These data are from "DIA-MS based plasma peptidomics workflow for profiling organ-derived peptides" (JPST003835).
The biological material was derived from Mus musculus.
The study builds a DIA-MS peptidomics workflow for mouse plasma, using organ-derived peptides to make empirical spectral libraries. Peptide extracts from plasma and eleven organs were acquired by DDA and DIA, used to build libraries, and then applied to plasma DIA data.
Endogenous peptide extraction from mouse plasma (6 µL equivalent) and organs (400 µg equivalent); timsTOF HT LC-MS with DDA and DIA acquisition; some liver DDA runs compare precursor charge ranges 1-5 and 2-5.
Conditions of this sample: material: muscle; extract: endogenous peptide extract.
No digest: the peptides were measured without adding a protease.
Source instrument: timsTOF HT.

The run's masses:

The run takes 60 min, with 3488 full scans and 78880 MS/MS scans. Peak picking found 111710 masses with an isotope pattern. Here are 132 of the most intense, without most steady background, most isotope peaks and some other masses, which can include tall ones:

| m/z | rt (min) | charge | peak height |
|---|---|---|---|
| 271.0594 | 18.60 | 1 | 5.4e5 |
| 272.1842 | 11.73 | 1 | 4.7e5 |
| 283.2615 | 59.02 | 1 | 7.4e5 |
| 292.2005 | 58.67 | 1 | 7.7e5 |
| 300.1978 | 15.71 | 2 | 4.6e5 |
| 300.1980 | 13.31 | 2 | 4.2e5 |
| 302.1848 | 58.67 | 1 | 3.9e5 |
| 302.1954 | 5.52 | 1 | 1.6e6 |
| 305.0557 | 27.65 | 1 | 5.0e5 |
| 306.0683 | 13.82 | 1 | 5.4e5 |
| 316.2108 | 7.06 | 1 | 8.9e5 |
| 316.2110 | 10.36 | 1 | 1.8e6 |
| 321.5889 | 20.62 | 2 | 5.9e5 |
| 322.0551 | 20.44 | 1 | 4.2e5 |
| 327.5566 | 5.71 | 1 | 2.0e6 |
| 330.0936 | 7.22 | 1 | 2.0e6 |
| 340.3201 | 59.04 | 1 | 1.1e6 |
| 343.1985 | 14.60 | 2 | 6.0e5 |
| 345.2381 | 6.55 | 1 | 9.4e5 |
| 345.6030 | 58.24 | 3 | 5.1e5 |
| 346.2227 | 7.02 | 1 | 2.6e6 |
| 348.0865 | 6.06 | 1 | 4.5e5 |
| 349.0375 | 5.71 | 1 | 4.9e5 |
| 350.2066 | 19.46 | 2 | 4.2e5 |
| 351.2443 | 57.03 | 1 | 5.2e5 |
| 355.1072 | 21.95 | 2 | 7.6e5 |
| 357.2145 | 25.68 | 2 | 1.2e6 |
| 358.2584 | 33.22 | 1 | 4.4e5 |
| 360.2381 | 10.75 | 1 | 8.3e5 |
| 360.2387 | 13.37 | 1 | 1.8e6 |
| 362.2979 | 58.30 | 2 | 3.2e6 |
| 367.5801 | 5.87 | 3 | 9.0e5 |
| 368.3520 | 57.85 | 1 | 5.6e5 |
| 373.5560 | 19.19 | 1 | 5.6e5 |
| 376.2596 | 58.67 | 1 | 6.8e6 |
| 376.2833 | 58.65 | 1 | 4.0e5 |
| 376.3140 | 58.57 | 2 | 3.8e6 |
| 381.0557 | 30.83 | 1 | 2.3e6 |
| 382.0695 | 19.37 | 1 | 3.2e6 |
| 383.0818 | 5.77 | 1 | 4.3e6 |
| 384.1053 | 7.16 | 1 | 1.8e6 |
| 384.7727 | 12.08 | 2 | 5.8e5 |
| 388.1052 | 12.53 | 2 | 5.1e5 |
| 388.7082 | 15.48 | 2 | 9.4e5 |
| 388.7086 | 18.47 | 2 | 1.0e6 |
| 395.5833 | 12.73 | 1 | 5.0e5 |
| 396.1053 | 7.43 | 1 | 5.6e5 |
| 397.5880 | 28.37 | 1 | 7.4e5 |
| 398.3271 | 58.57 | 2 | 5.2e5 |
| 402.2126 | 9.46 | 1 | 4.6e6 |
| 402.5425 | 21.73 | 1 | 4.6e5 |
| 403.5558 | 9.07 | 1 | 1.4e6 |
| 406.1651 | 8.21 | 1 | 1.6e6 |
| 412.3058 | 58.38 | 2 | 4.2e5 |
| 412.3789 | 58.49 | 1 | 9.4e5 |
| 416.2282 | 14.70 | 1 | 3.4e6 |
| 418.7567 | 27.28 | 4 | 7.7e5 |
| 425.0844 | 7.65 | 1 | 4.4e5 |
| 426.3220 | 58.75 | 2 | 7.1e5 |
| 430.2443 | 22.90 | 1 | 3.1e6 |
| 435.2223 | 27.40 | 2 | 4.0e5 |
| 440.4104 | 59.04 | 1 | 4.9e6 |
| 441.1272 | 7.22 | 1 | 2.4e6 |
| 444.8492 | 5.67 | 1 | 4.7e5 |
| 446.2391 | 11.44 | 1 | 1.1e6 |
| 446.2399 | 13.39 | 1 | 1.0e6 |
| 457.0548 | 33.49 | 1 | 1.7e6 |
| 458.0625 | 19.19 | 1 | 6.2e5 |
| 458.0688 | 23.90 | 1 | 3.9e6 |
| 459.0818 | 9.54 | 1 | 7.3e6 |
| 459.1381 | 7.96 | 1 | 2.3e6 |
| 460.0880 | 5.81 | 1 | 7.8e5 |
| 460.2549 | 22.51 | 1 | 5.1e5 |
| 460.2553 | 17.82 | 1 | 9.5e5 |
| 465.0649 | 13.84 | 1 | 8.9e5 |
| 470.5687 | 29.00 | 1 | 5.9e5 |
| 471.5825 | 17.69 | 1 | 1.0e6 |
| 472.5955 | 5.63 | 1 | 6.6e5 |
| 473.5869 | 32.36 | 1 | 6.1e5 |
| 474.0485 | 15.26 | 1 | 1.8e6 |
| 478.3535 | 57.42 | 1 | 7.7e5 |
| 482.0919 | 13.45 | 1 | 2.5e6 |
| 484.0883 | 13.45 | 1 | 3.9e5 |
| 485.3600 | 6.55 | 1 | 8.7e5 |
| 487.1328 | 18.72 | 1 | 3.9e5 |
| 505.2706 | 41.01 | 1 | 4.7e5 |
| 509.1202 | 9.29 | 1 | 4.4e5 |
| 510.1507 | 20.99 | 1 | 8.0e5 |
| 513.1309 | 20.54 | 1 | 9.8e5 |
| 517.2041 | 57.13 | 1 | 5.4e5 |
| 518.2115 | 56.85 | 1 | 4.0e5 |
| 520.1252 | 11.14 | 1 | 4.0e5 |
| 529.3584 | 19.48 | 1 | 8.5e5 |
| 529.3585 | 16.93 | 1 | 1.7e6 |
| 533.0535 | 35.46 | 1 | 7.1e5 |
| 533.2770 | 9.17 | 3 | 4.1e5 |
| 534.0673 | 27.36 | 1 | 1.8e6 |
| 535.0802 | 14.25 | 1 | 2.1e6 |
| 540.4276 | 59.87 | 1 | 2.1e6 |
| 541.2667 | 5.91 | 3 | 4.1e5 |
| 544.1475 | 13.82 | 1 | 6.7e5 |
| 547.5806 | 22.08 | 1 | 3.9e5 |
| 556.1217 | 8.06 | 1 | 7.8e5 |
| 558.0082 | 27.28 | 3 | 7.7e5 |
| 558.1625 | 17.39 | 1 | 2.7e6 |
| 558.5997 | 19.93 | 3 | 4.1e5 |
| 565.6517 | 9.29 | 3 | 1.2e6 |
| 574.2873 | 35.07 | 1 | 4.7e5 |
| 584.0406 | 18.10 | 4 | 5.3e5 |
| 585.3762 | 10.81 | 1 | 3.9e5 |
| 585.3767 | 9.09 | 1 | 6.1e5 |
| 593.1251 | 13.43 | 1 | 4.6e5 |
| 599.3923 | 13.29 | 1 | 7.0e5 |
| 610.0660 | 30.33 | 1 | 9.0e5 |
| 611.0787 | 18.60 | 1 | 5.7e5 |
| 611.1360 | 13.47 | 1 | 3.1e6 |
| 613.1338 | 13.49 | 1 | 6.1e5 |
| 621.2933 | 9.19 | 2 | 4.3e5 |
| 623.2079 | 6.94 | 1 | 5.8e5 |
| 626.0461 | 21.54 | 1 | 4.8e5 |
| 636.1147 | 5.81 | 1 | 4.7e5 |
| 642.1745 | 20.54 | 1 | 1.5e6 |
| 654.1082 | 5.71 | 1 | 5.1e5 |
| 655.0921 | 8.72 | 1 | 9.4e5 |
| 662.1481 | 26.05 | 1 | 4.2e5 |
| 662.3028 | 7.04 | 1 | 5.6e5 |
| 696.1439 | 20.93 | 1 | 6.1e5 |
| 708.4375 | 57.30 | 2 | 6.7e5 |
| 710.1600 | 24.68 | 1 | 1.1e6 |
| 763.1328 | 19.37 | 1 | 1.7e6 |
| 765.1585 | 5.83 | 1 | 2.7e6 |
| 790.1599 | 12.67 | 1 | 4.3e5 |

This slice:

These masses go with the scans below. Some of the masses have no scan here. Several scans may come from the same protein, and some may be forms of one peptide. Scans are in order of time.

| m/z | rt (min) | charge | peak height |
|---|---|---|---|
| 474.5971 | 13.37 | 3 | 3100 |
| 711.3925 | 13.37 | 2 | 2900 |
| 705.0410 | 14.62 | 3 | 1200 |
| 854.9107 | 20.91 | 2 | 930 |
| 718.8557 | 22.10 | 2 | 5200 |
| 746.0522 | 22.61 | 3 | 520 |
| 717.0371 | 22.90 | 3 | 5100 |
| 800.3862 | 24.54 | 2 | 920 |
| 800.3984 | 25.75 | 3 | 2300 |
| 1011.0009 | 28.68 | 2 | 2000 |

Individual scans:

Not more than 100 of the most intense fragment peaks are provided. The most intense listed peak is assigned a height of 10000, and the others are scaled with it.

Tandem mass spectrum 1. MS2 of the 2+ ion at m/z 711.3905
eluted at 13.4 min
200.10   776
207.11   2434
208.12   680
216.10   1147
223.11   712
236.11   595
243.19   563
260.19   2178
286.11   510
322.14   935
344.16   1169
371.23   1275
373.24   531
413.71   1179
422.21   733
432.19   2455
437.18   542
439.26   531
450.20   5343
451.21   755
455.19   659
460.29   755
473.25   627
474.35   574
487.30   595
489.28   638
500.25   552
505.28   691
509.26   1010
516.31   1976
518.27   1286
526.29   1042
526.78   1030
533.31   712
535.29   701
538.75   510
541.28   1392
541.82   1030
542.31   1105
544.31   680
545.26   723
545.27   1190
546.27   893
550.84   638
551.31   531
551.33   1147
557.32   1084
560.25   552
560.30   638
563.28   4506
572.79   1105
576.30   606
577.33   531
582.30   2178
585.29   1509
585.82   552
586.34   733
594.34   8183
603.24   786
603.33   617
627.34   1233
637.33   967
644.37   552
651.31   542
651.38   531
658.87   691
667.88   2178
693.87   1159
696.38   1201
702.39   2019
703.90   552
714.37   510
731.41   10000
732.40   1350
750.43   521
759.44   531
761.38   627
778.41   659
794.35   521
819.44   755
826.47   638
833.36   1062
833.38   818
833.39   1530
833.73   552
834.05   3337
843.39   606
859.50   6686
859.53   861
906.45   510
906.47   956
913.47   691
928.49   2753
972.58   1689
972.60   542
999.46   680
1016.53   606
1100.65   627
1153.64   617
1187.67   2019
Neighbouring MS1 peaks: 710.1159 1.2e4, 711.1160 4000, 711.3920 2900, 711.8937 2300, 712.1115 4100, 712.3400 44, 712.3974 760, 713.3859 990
Match: SFSQLKSQGAQLK 99%
Annotated peaks: 260.19 is y2, 516.31 is y5, 644.37 is y6, 731.41 is y7, 859.50 is y8, 972.58 is y9, 1100.65 is y10, 1187.67 is y11, 594.34 is y11++, 667.88 is y12++, 322.14 is b3, 450.20 is b4, 563.28 is b5, 778.41 is b7, 906.47 is b8, 371.23 is y3-NH3, 627.34 is y6-NH3, 714.37 is y7-NH3, 541.82 is y10-H2O++, 542.31 is y10-NH3++, 585.82 is y11-NH3++, 658.87 is y12-H2O++, 432.19 is b4-H2O, 545.27 is b5-H2O, 761.38 is b7-NH3, 473.25 is b9-H2O++, 1016.53 is b10-H2O, 572.79 is b11-H2O++, 207.11 is a2, 702.39 is precursor-H2O++, 216.10 is int. SQ

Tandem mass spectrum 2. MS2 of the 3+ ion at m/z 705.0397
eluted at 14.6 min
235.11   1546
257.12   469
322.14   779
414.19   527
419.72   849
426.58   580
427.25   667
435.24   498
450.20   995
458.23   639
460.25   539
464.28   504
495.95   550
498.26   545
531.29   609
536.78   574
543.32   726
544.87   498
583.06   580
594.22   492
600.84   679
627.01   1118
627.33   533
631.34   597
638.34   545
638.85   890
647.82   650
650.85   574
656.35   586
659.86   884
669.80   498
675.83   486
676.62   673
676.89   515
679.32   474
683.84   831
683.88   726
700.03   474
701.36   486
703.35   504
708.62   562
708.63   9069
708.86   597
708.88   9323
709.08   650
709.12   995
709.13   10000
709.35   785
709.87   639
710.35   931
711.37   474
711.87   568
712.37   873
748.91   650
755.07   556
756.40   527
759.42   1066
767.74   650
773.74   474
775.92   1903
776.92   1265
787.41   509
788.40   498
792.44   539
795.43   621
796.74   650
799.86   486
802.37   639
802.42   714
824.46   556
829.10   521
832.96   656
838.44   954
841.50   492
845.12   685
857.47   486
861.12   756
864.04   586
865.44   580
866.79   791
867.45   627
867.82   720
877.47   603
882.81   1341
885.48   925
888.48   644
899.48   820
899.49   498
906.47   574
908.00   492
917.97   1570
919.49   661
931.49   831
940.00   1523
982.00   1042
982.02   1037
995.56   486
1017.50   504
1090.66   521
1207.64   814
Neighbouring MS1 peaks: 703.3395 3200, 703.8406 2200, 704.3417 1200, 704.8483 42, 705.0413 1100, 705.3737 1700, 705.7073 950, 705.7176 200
Relative to scan 1, this peptide measures about 691.33 Da heavier. Recurring here: scan 1's b3, b4 and b8. Shifted by that mass, divided by the ion's charge: scan 1's y5 to 1207.64 (y11 here), y11++ to 940.00 (y17++ here).
Match: SFSQLKSQGAQLKSYGQQK 99%
Annotated peaks: 460.25 is y4, 710.35 is y6, 838.44 is y7, 419.72 is y7++, 1207.64 is y11, 711.87 is y13++, 775.92 is y14++, 940.00 is y17++, 627.01 is y17+++, 235.11 is b2, 322.14 is b3, 450.20 is b4, 906.47 is b8, 638.34 is b12++, 531.29 is y9-H2O++, 931.49 is y17-NH3++, 1017.50 is b10-NH3, 712.37 is y13++ isotope

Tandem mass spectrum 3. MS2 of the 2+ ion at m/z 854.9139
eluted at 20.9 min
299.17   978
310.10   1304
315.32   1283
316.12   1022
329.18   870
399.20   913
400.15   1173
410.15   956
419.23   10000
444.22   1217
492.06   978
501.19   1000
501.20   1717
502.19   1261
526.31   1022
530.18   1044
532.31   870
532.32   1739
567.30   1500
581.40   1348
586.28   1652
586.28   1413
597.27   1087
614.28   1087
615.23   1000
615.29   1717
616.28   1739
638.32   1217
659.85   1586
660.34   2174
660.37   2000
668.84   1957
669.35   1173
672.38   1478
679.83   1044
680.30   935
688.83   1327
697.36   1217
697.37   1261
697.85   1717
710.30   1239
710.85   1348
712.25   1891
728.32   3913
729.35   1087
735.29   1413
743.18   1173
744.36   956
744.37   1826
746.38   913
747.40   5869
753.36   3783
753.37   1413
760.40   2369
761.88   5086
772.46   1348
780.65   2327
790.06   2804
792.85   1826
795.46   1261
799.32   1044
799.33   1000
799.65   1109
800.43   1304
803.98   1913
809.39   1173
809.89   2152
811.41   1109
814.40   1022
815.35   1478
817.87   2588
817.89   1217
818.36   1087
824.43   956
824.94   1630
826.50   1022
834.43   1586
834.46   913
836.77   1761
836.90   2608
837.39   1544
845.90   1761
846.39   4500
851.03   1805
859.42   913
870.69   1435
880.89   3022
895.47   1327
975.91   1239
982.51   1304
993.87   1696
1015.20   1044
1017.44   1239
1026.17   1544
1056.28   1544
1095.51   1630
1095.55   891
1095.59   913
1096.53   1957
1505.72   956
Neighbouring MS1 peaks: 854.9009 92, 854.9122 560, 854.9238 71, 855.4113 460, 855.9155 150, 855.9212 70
Match: GEEGQLNSFSQLKSQG 99%
Annotated peaks: 419.23 is y4, 532.31 is y5, 660.37 is y6, 747.40 is y7, 1095.55 is y10, 668.84 is y12++, 697.36 is y13++, 761.88 is y14++, 501.19 is b5, 614.28 is b6, 728.32 is b7, 815.35 is b8, 1505.72 is b14, 753.36 is b14++, 659.85 is y12-H2O++, 660.34 is y12-NH3++, 688.83 is y13-NH3++, 817.89 is y15-NH3++, 710.30 is b7-H2O, 744.36 is b14-H2O++, 586.28 is a6, 845.90 is precursor-H2O++, 846.39 is precursor-NH3++

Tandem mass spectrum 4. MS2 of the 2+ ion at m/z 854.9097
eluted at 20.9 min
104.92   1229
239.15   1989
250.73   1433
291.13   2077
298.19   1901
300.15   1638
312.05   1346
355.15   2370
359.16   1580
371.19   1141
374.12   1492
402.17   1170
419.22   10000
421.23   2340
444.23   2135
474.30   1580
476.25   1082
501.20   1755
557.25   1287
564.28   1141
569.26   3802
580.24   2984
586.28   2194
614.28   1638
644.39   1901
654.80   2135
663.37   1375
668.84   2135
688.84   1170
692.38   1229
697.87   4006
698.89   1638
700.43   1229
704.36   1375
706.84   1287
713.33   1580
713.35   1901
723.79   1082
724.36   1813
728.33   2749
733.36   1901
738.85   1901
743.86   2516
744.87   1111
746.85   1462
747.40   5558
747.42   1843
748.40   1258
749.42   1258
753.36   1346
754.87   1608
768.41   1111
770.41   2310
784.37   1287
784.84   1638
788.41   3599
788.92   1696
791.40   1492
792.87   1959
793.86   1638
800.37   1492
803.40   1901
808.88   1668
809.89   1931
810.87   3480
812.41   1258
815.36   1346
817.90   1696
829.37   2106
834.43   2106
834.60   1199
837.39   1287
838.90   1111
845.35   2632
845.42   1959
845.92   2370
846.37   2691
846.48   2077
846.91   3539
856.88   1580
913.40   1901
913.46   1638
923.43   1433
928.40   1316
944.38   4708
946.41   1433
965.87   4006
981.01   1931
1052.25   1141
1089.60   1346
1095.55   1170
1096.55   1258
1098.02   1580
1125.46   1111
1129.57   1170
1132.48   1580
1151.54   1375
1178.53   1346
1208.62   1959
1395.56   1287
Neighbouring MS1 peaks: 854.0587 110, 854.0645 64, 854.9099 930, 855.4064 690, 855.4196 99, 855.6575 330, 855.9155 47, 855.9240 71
The same precursor as scan 3 and at about the same time. The peaks in common include that scan's b6, b7, b8, b14++, y4, y7, y10 and y12++.
Match: GEEGQLNSFSQLKSQG 99%
Annotated peaks: 291.13 is y3, 419.22 is y4, 747.40 is y7, 1095.55 is y10, 1208.62 is y11, 668.84 is y12++, 501.20 is b5, 614.28 is b6, 728.33 is b7, 815.36 is b8, 753.36 is b14++, 688.84 is y13-NH3++, 817.90 is y15-NH3++, 808.88 is b15-NH3++, 586.28 is a6, 1096.55 is y10 isotope

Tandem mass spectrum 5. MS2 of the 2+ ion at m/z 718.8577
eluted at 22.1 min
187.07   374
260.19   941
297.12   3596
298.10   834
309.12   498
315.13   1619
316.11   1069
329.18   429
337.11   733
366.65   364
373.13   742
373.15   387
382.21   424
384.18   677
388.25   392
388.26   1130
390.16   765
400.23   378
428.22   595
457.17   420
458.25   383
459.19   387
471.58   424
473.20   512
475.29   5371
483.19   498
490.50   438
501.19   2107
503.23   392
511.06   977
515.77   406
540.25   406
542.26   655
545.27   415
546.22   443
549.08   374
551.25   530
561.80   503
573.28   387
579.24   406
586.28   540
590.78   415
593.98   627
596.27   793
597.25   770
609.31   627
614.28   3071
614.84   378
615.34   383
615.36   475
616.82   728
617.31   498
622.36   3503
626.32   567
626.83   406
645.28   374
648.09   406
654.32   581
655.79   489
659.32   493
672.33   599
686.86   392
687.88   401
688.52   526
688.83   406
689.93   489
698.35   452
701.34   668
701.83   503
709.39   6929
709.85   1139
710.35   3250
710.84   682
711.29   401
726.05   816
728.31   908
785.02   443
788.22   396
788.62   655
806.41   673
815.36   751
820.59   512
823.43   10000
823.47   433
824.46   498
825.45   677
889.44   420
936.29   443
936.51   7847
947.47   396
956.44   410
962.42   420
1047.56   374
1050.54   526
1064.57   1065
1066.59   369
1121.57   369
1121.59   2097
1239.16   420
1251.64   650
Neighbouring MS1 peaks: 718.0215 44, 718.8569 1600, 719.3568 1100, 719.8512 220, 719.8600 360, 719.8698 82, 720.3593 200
Against scan 4, the neutral mass is about 272.10 Da lighter. Shared peaks include that scan's b5, b6, b7 and b8. Moved by the same mass: scan 4's y7 to 475.29 (y4 here), y10 to 823.43 (y7 here), y11 to 936.51 (y8 here).
Match: GEEGQLNSFSQLK 99%
Annotated peaks: 388.26 is y3, 475.29 is y4, 622.36 is y5, 709.39 is y6, 823.43 is y7, 936.51 is y8, 1064.57 is y9, 1121.59 is y10, 187.07 is b2, 316.11 is b3, 373.13 is b4, 501.19 is b5, 614.28 is b6, 728.31 is b7, 815.36 is b8, 962.42 is b9, 458.25 is y4-NH3, 806.41 is y7-NH3, 616.82 is y11-H2O++, 617.31 is y11-NH3++, 298.10 is b3-H2O, 483.19 is b5-H2O, 596.27 is b6-H2O, 597.25 is b6-NH3, 711.29 is b7-NH3, 586.28 is a6, 709.85 is precursor-H2O++, 710.35 is precursor-NH3++, 315.13 is int. EGQ, 329.18 is int. SQL

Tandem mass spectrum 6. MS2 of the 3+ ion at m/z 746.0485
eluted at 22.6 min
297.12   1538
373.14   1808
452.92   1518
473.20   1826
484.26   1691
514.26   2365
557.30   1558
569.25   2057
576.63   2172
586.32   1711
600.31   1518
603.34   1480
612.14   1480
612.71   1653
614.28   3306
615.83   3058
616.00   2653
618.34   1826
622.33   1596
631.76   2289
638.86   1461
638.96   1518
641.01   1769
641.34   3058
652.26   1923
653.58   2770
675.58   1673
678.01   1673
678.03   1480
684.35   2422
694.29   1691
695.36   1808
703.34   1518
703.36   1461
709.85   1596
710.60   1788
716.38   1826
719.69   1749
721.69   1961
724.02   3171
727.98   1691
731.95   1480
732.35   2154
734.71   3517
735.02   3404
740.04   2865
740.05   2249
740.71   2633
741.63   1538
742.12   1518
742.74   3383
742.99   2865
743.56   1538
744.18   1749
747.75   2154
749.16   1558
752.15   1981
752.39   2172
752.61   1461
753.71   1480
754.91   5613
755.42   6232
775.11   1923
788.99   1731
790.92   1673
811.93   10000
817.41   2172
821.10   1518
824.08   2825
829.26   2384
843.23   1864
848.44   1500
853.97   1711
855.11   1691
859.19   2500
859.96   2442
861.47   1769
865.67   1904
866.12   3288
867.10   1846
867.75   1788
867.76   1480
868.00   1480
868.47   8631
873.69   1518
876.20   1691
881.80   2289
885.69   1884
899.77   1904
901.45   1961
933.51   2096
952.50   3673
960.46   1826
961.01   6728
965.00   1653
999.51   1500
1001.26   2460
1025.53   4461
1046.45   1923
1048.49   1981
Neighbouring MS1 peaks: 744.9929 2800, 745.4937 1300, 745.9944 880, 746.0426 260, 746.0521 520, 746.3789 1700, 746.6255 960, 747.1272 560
Against scan 3, the neutral mass is about 527.31 Da heavier. The peaks in common include that scan's b6. Moved by the same mass, divided by the ion's charge: that scan's y13++ to 961.01 (y18++ here), y14++ to 1025.53 (y19++ here).
Match: GEEGQLNSFSQLKSQGAQLKS 90%
Annotated peaks: 603.34 is y6, 754.91 is y14++, 811.93 is y15++, 868.47 is y16++, 961.01 is y18++, 641.01 is y18+++, 1025.53 is y19++, 373.14 is b4, 614.28 is b6, 709.85 is b13++, 586.32 is y6-NH3, 859.96 is y16-NH3++, 952.50 is y18-NH3++, 740.04 is precursor-H2O+++, 641.34 is y18+++ isotope

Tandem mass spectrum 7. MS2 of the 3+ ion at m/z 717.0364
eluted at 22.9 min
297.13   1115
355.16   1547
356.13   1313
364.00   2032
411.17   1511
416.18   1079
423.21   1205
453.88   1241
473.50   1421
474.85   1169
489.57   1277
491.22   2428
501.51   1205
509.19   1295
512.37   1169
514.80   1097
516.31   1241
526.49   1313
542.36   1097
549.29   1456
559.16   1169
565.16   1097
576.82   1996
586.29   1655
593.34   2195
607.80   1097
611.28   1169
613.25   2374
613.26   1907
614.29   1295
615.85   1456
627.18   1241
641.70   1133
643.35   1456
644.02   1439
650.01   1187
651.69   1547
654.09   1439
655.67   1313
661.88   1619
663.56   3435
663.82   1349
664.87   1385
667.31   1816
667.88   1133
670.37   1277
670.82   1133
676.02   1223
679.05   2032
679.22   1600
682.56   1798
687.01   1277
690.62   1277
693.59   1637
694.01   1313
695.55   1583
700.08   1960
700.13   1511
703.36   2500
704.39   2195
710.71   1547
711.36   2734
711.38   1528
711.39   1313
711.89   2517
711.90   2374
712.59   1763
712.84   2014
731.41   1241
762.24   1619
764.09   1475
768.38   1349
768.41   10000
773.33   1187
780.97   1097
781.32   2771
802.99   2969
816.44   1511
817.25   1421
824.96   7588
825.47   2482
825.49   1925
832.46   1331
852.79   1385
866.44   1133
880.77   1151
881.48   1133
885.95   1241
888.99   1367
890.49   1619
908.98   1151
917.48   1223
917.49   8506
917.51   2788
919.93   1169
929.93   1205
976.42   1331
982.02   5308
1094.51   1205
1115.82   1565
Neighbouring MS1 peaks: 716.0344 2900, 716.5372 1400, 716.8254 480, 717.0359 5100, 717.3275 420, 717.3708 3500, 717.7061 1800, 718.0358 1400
Compared with scan 6, this peptide measures about 87.04 Da lighter. The peaks in common include scan 6's b6. Shifted by that mass, divided by the ion's charge: that scan's y6 to 516.31 (y5 here), y14++ to 711.39 (y13++ here), y15++ to 768.41 (y14++ here), y16++ to 824.96 (y15++ here), y18++ to 917.49 (y17++ here).
Match: GEEGQLNSFSQLKSQGAQLK 90%
Annotated peaks: 516.31 is y5, 731.41 is y7, 667.88 is y12++, 711.39 is y13++, 768.41 is y14++, 824.96 is y15++, 888.99 is y16++, 917.49 is y17++, 982.02 is y18++, 614.29 is b6, 816.44 is y15-NH3++, 908.98 is y17-NH3++, 586.29 is a6, 711.36 is precursor-NH3+++

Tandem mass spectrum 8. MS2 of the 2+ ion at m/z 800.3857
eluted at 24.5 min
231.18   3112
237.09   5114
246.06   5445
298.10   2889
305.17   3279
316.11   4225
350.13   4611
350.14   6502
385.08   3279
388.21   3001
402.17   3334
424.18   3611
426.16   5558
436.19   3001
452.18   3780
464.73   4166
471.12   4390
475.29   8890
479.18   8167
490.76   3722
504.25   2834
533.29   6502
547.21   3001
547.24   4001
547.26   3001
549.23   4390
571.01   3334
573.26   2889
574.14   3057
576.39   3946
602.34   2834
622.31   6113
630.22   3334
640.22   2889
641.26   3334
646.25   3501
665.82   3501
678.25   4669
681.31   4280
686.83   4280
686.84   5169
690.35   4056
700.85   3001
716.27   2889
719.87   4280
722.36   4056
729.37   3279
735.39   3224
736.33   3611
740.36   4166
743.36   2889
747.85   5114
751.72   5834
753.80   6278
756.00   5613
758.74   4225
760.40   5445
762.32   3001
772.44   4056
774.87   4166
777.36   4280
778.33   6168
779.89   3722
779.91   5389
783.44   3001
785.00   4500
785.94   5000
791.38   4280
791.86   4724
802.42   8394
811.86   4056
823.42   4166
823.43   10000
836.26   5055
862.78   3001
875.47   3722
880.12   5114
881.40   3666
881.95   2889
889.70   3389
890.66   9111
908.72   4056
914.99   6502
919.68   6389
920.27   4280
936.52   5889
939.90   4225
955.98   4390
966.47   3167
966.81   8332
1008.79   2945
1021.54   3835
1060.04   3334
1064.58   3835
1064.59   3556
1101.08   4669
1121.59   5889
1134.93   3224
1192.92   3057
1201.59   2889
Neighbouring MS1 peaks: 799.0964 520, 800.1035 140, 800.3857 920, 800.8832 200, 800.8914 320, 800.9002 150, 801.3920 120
Against scan 5, this peptide measures about 163.06 Da heavier. Shared peaks include that scan's y4, y7, y8, y9 and y10. Moved by the same mass: that scan's b2 to 350.13 (b3 here), b3 to 479.18 (b4 here).
Match: YGEEGQLNSFSQLK 90%
Annotated peaks: 475.29 is y4, 823.43 is y7, 936.52 is y8, 1064.58 is y9, 1121.59 is y10, 690.35 is y12++, 350.13 is b3, 479.18 is b4, 646.25 is b6-H2O, 791.38 is precursor-H2O++

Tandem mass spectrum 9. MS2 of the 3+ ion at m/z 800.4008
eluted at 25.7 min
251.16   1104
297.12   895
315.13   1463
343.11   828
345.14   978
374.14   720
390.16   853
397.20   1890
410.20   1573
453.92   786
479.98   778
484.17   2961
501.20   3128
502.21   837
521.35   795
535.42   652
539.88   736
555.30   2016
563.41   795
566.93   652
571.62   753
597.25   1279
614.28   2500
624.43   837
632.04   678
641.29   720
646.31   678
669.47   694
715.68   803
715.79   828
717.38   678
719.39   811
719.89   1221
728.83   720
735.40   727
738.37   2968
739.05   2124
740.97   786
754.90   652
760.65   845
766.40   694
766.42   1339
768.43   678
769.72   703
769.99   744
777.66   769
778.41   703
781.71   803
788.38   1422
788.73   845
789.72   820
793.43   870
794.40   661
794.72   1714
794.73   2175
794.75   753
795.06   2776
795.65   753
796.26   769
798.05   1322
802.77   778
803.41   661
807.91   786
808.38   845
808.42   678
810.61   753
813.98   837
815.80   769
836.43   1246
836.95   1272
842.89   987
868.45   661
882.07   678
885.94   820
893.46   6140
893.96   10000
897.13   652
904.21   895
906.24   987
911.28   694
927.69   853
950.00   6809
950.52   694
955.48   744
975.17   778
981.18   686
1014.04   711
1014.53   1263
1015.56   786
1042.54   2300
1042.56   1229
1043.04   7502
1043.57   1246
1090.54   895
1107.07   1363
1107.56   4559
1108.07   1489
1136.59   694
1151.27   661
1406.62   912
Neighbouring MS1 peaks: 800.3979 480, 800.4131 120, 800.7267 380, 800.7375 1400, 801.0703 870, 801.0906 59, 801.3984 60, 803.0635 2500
Relative to scan 6, this peptide measures about 163.06 Da heavier. The peaks in common include that scan's b6. Shifted by that mass, divided by the ion's charge: that scan's y6 to 766.40 (y7 here), y14++ to 836.43 (y15++ here), y15++ to 893.46 (y16++ here), y16++ to 950.00 (y17++ here), y18++ to 1042.54 (y19++ here).
Match: GEEGQLNSFSQLKSQGAQLKSY 90%
Annotated peaks: 397.20 is y3, 766.40 is y7, 555.30 is y10++, 719.39 is y13++, 836.43 is y15++, 893.46 is y16++, 950.00 is y17++, 1014.04 is y18++, 1042.54 is y19++, 1107.07 is y20++, 501.20 is b5, 614.28 is b6, 484.17 is b5-NH3, 597.25 is b6-NH3, 808.38 is b15-H2O++, 794.40 is precursor-H2O+++, 794.72 is precursor-NH3+++, 297.12 is int. EGQ-H2O, 315.13 is int. EGQ, 719.89 is y13++ isotope, 795.06 is precursor-NH3+++ isotope, 893.96 is y16++ isotope, 1014.53 is y18++ isotope

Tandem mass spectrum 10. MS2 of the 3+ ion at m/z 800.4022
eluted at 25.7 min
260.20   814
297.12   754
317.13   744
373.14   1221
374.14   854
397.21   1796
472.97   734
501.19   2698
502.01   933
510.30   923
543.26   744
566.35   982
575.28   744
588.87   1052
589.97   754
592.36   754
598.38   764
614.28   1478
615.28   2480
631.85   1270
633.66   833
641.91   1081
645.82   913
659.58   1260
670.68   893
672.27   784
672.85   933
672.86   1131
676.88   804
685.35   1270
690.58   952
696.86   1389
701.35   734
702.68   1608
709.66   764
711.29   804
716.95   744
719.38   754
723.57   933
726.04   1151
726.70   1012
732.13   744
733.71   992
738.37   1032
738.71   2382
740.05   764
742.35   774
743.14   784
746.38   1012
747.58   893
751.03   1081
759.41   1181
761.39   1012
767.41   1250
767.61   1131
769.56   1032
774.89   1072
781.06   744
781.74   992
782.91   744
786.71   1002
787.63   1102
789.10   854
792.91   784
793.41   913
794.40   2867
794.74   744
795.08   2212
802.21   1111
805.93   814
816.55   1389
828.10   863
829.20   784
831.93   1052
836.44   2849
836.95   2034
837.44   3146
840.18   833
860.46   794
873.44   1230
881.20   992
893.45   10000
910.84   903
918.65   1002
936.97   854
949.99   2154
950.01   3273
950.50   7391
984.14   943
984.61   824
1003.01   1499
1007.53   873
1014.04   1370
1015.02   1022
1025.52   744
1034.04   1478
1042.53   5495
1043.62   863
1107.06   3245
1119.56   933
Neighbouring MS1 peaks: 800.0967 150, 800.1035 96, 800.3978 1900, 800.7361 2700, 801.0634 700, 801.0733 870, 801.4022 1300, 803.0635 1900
The same precursor as scan 9 and at about the same time. The peaks in common include scan 9's y3, y13++, y15++, y16++, y17++, y18++, y19++ and y20++.
Match: GEEGQLNSFSQLKSQGAQLKSY 90%
Annotated peaks: 397.21 is y3, 510.30 is y4, 719.38 is y13++, 792.91 is y14++, 836.44 is y15++, 893.45 is y16++, 950.01 is y17++, 1014.04 is y18++, 1042.53 is y19++, 1107.06 is y20++, 373.14 is b4, 501.19 is b5, 614.28 is b6, 1034.04 is y19-NH3++, 711.29 is b7-NH3, 794.40 is precursor-H2O+++, 793.41 is y14++ isotope, 950.50 is y17++ isotope

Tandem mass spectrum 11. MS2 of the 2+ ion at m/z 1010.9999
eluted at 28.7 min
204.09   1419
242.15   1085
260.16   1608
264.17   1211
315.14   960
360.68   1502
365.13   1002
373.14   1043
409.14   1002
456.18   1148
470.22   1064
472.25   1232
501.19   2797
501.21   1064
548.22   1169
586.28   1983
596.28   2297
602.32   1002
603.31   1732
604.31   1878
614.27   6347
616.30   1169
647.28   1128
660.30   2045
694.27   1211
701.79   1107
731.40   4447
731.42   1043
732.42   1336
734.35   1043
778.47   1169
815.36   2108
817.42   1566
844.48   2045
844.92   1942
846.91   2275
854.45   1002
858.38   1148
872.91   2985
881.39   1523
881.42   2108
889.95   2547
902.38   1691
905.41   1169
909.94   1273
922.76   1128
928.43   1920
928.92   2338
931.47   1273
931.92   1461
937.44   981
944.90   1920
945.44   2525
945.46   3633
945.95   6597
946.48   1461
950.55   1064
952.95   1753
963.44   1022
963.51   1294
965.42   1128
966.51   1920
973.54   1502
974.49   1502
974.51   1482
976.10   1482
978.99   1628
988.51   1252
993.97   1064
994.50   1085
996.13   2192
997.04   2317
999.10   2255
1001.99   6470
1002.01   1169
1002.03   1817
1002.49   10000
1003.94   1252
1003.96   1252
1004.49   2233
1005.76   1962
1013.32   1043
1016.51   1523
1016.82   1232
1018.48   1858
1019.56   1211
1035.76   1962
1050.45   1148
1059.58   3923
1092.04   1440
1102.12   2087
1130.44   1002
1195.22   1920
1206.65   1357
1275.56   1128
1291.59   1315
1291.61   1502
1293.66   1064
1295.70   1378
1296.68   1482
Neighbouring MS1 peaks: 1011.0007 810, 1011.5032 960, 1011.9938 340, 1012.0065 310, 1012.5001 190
Against scan 3, this peptide measures about 312.17 Da heavier. The peaks in common include that scan's b5, b6 and b8. Shifted by that mass: that scan's y4 to 731.40 (y7 here), y5 to 844.48 (y8 here), y7 to 1059.58 (y10 here).
Match: GEEGQLNSFSQLKSQGAQL 99%
Annotated peaks: 260.16 is y2, 603.31 is y6, 731.40 is y7, 844.48 is y8, 1059.58 is y10, 1206.65 is y11, 1293.66 is y12, 373.14 is b4, 501.19 is b5, 614.27 is b6, 815.36 is b8, 881.42 is b17++, 945.46 is b18++, 586.28 is y6-NH3, 844.92 is y16-NH3++, 596.28 is b6-H2O, 872.91 is b17-NH3++, 1001.99 is precursor-H2O++, 1002.49 is precursor-NH3++, 945.95 is b18++ isotope

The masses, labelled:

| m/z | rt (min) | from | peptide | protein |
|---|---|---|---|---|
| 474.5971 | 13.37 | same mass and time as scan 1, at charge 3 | SFSQLKSQGAQLK | Semg1 |
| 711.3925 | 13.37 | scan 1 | SFSQLKSQGAQLK | Semg1 |
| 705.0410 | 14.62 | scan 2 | SFSQLKSQGAQLKSYGQQK | Semg1 |
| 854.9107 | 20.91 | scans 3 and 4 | GEEGQLNSFSQLKSQG | Semg1 |
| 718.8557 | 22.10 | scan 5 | GEEGQLNSFSQLK | Semg1 |
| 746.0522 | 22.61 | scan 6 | GEEGQLNSFSQLKSQGAQLKS | Semg1 |
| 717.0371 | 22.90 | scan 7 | GEEGQLNSFSQLKSQGAQLK | Semg1 |
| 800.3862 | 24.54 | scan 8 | YGEEGQLNSFSQLK | Semg1 |
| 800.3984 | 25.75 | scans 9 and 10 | GEEGQLNSFSQLKSQGAQLKSY | Semg1 |
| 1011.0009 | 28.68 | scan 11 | GEEGQLNSFSQLKSQGAQL | Semg1 |

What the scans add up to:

- Scans 1, 2, 3, 4, 5, 6, 7, 8, 9, 10 and 11: 9 peptides of Svs2 protein (Semg1, Q3B802). These scans cover residues 221-247 of its 409 residues.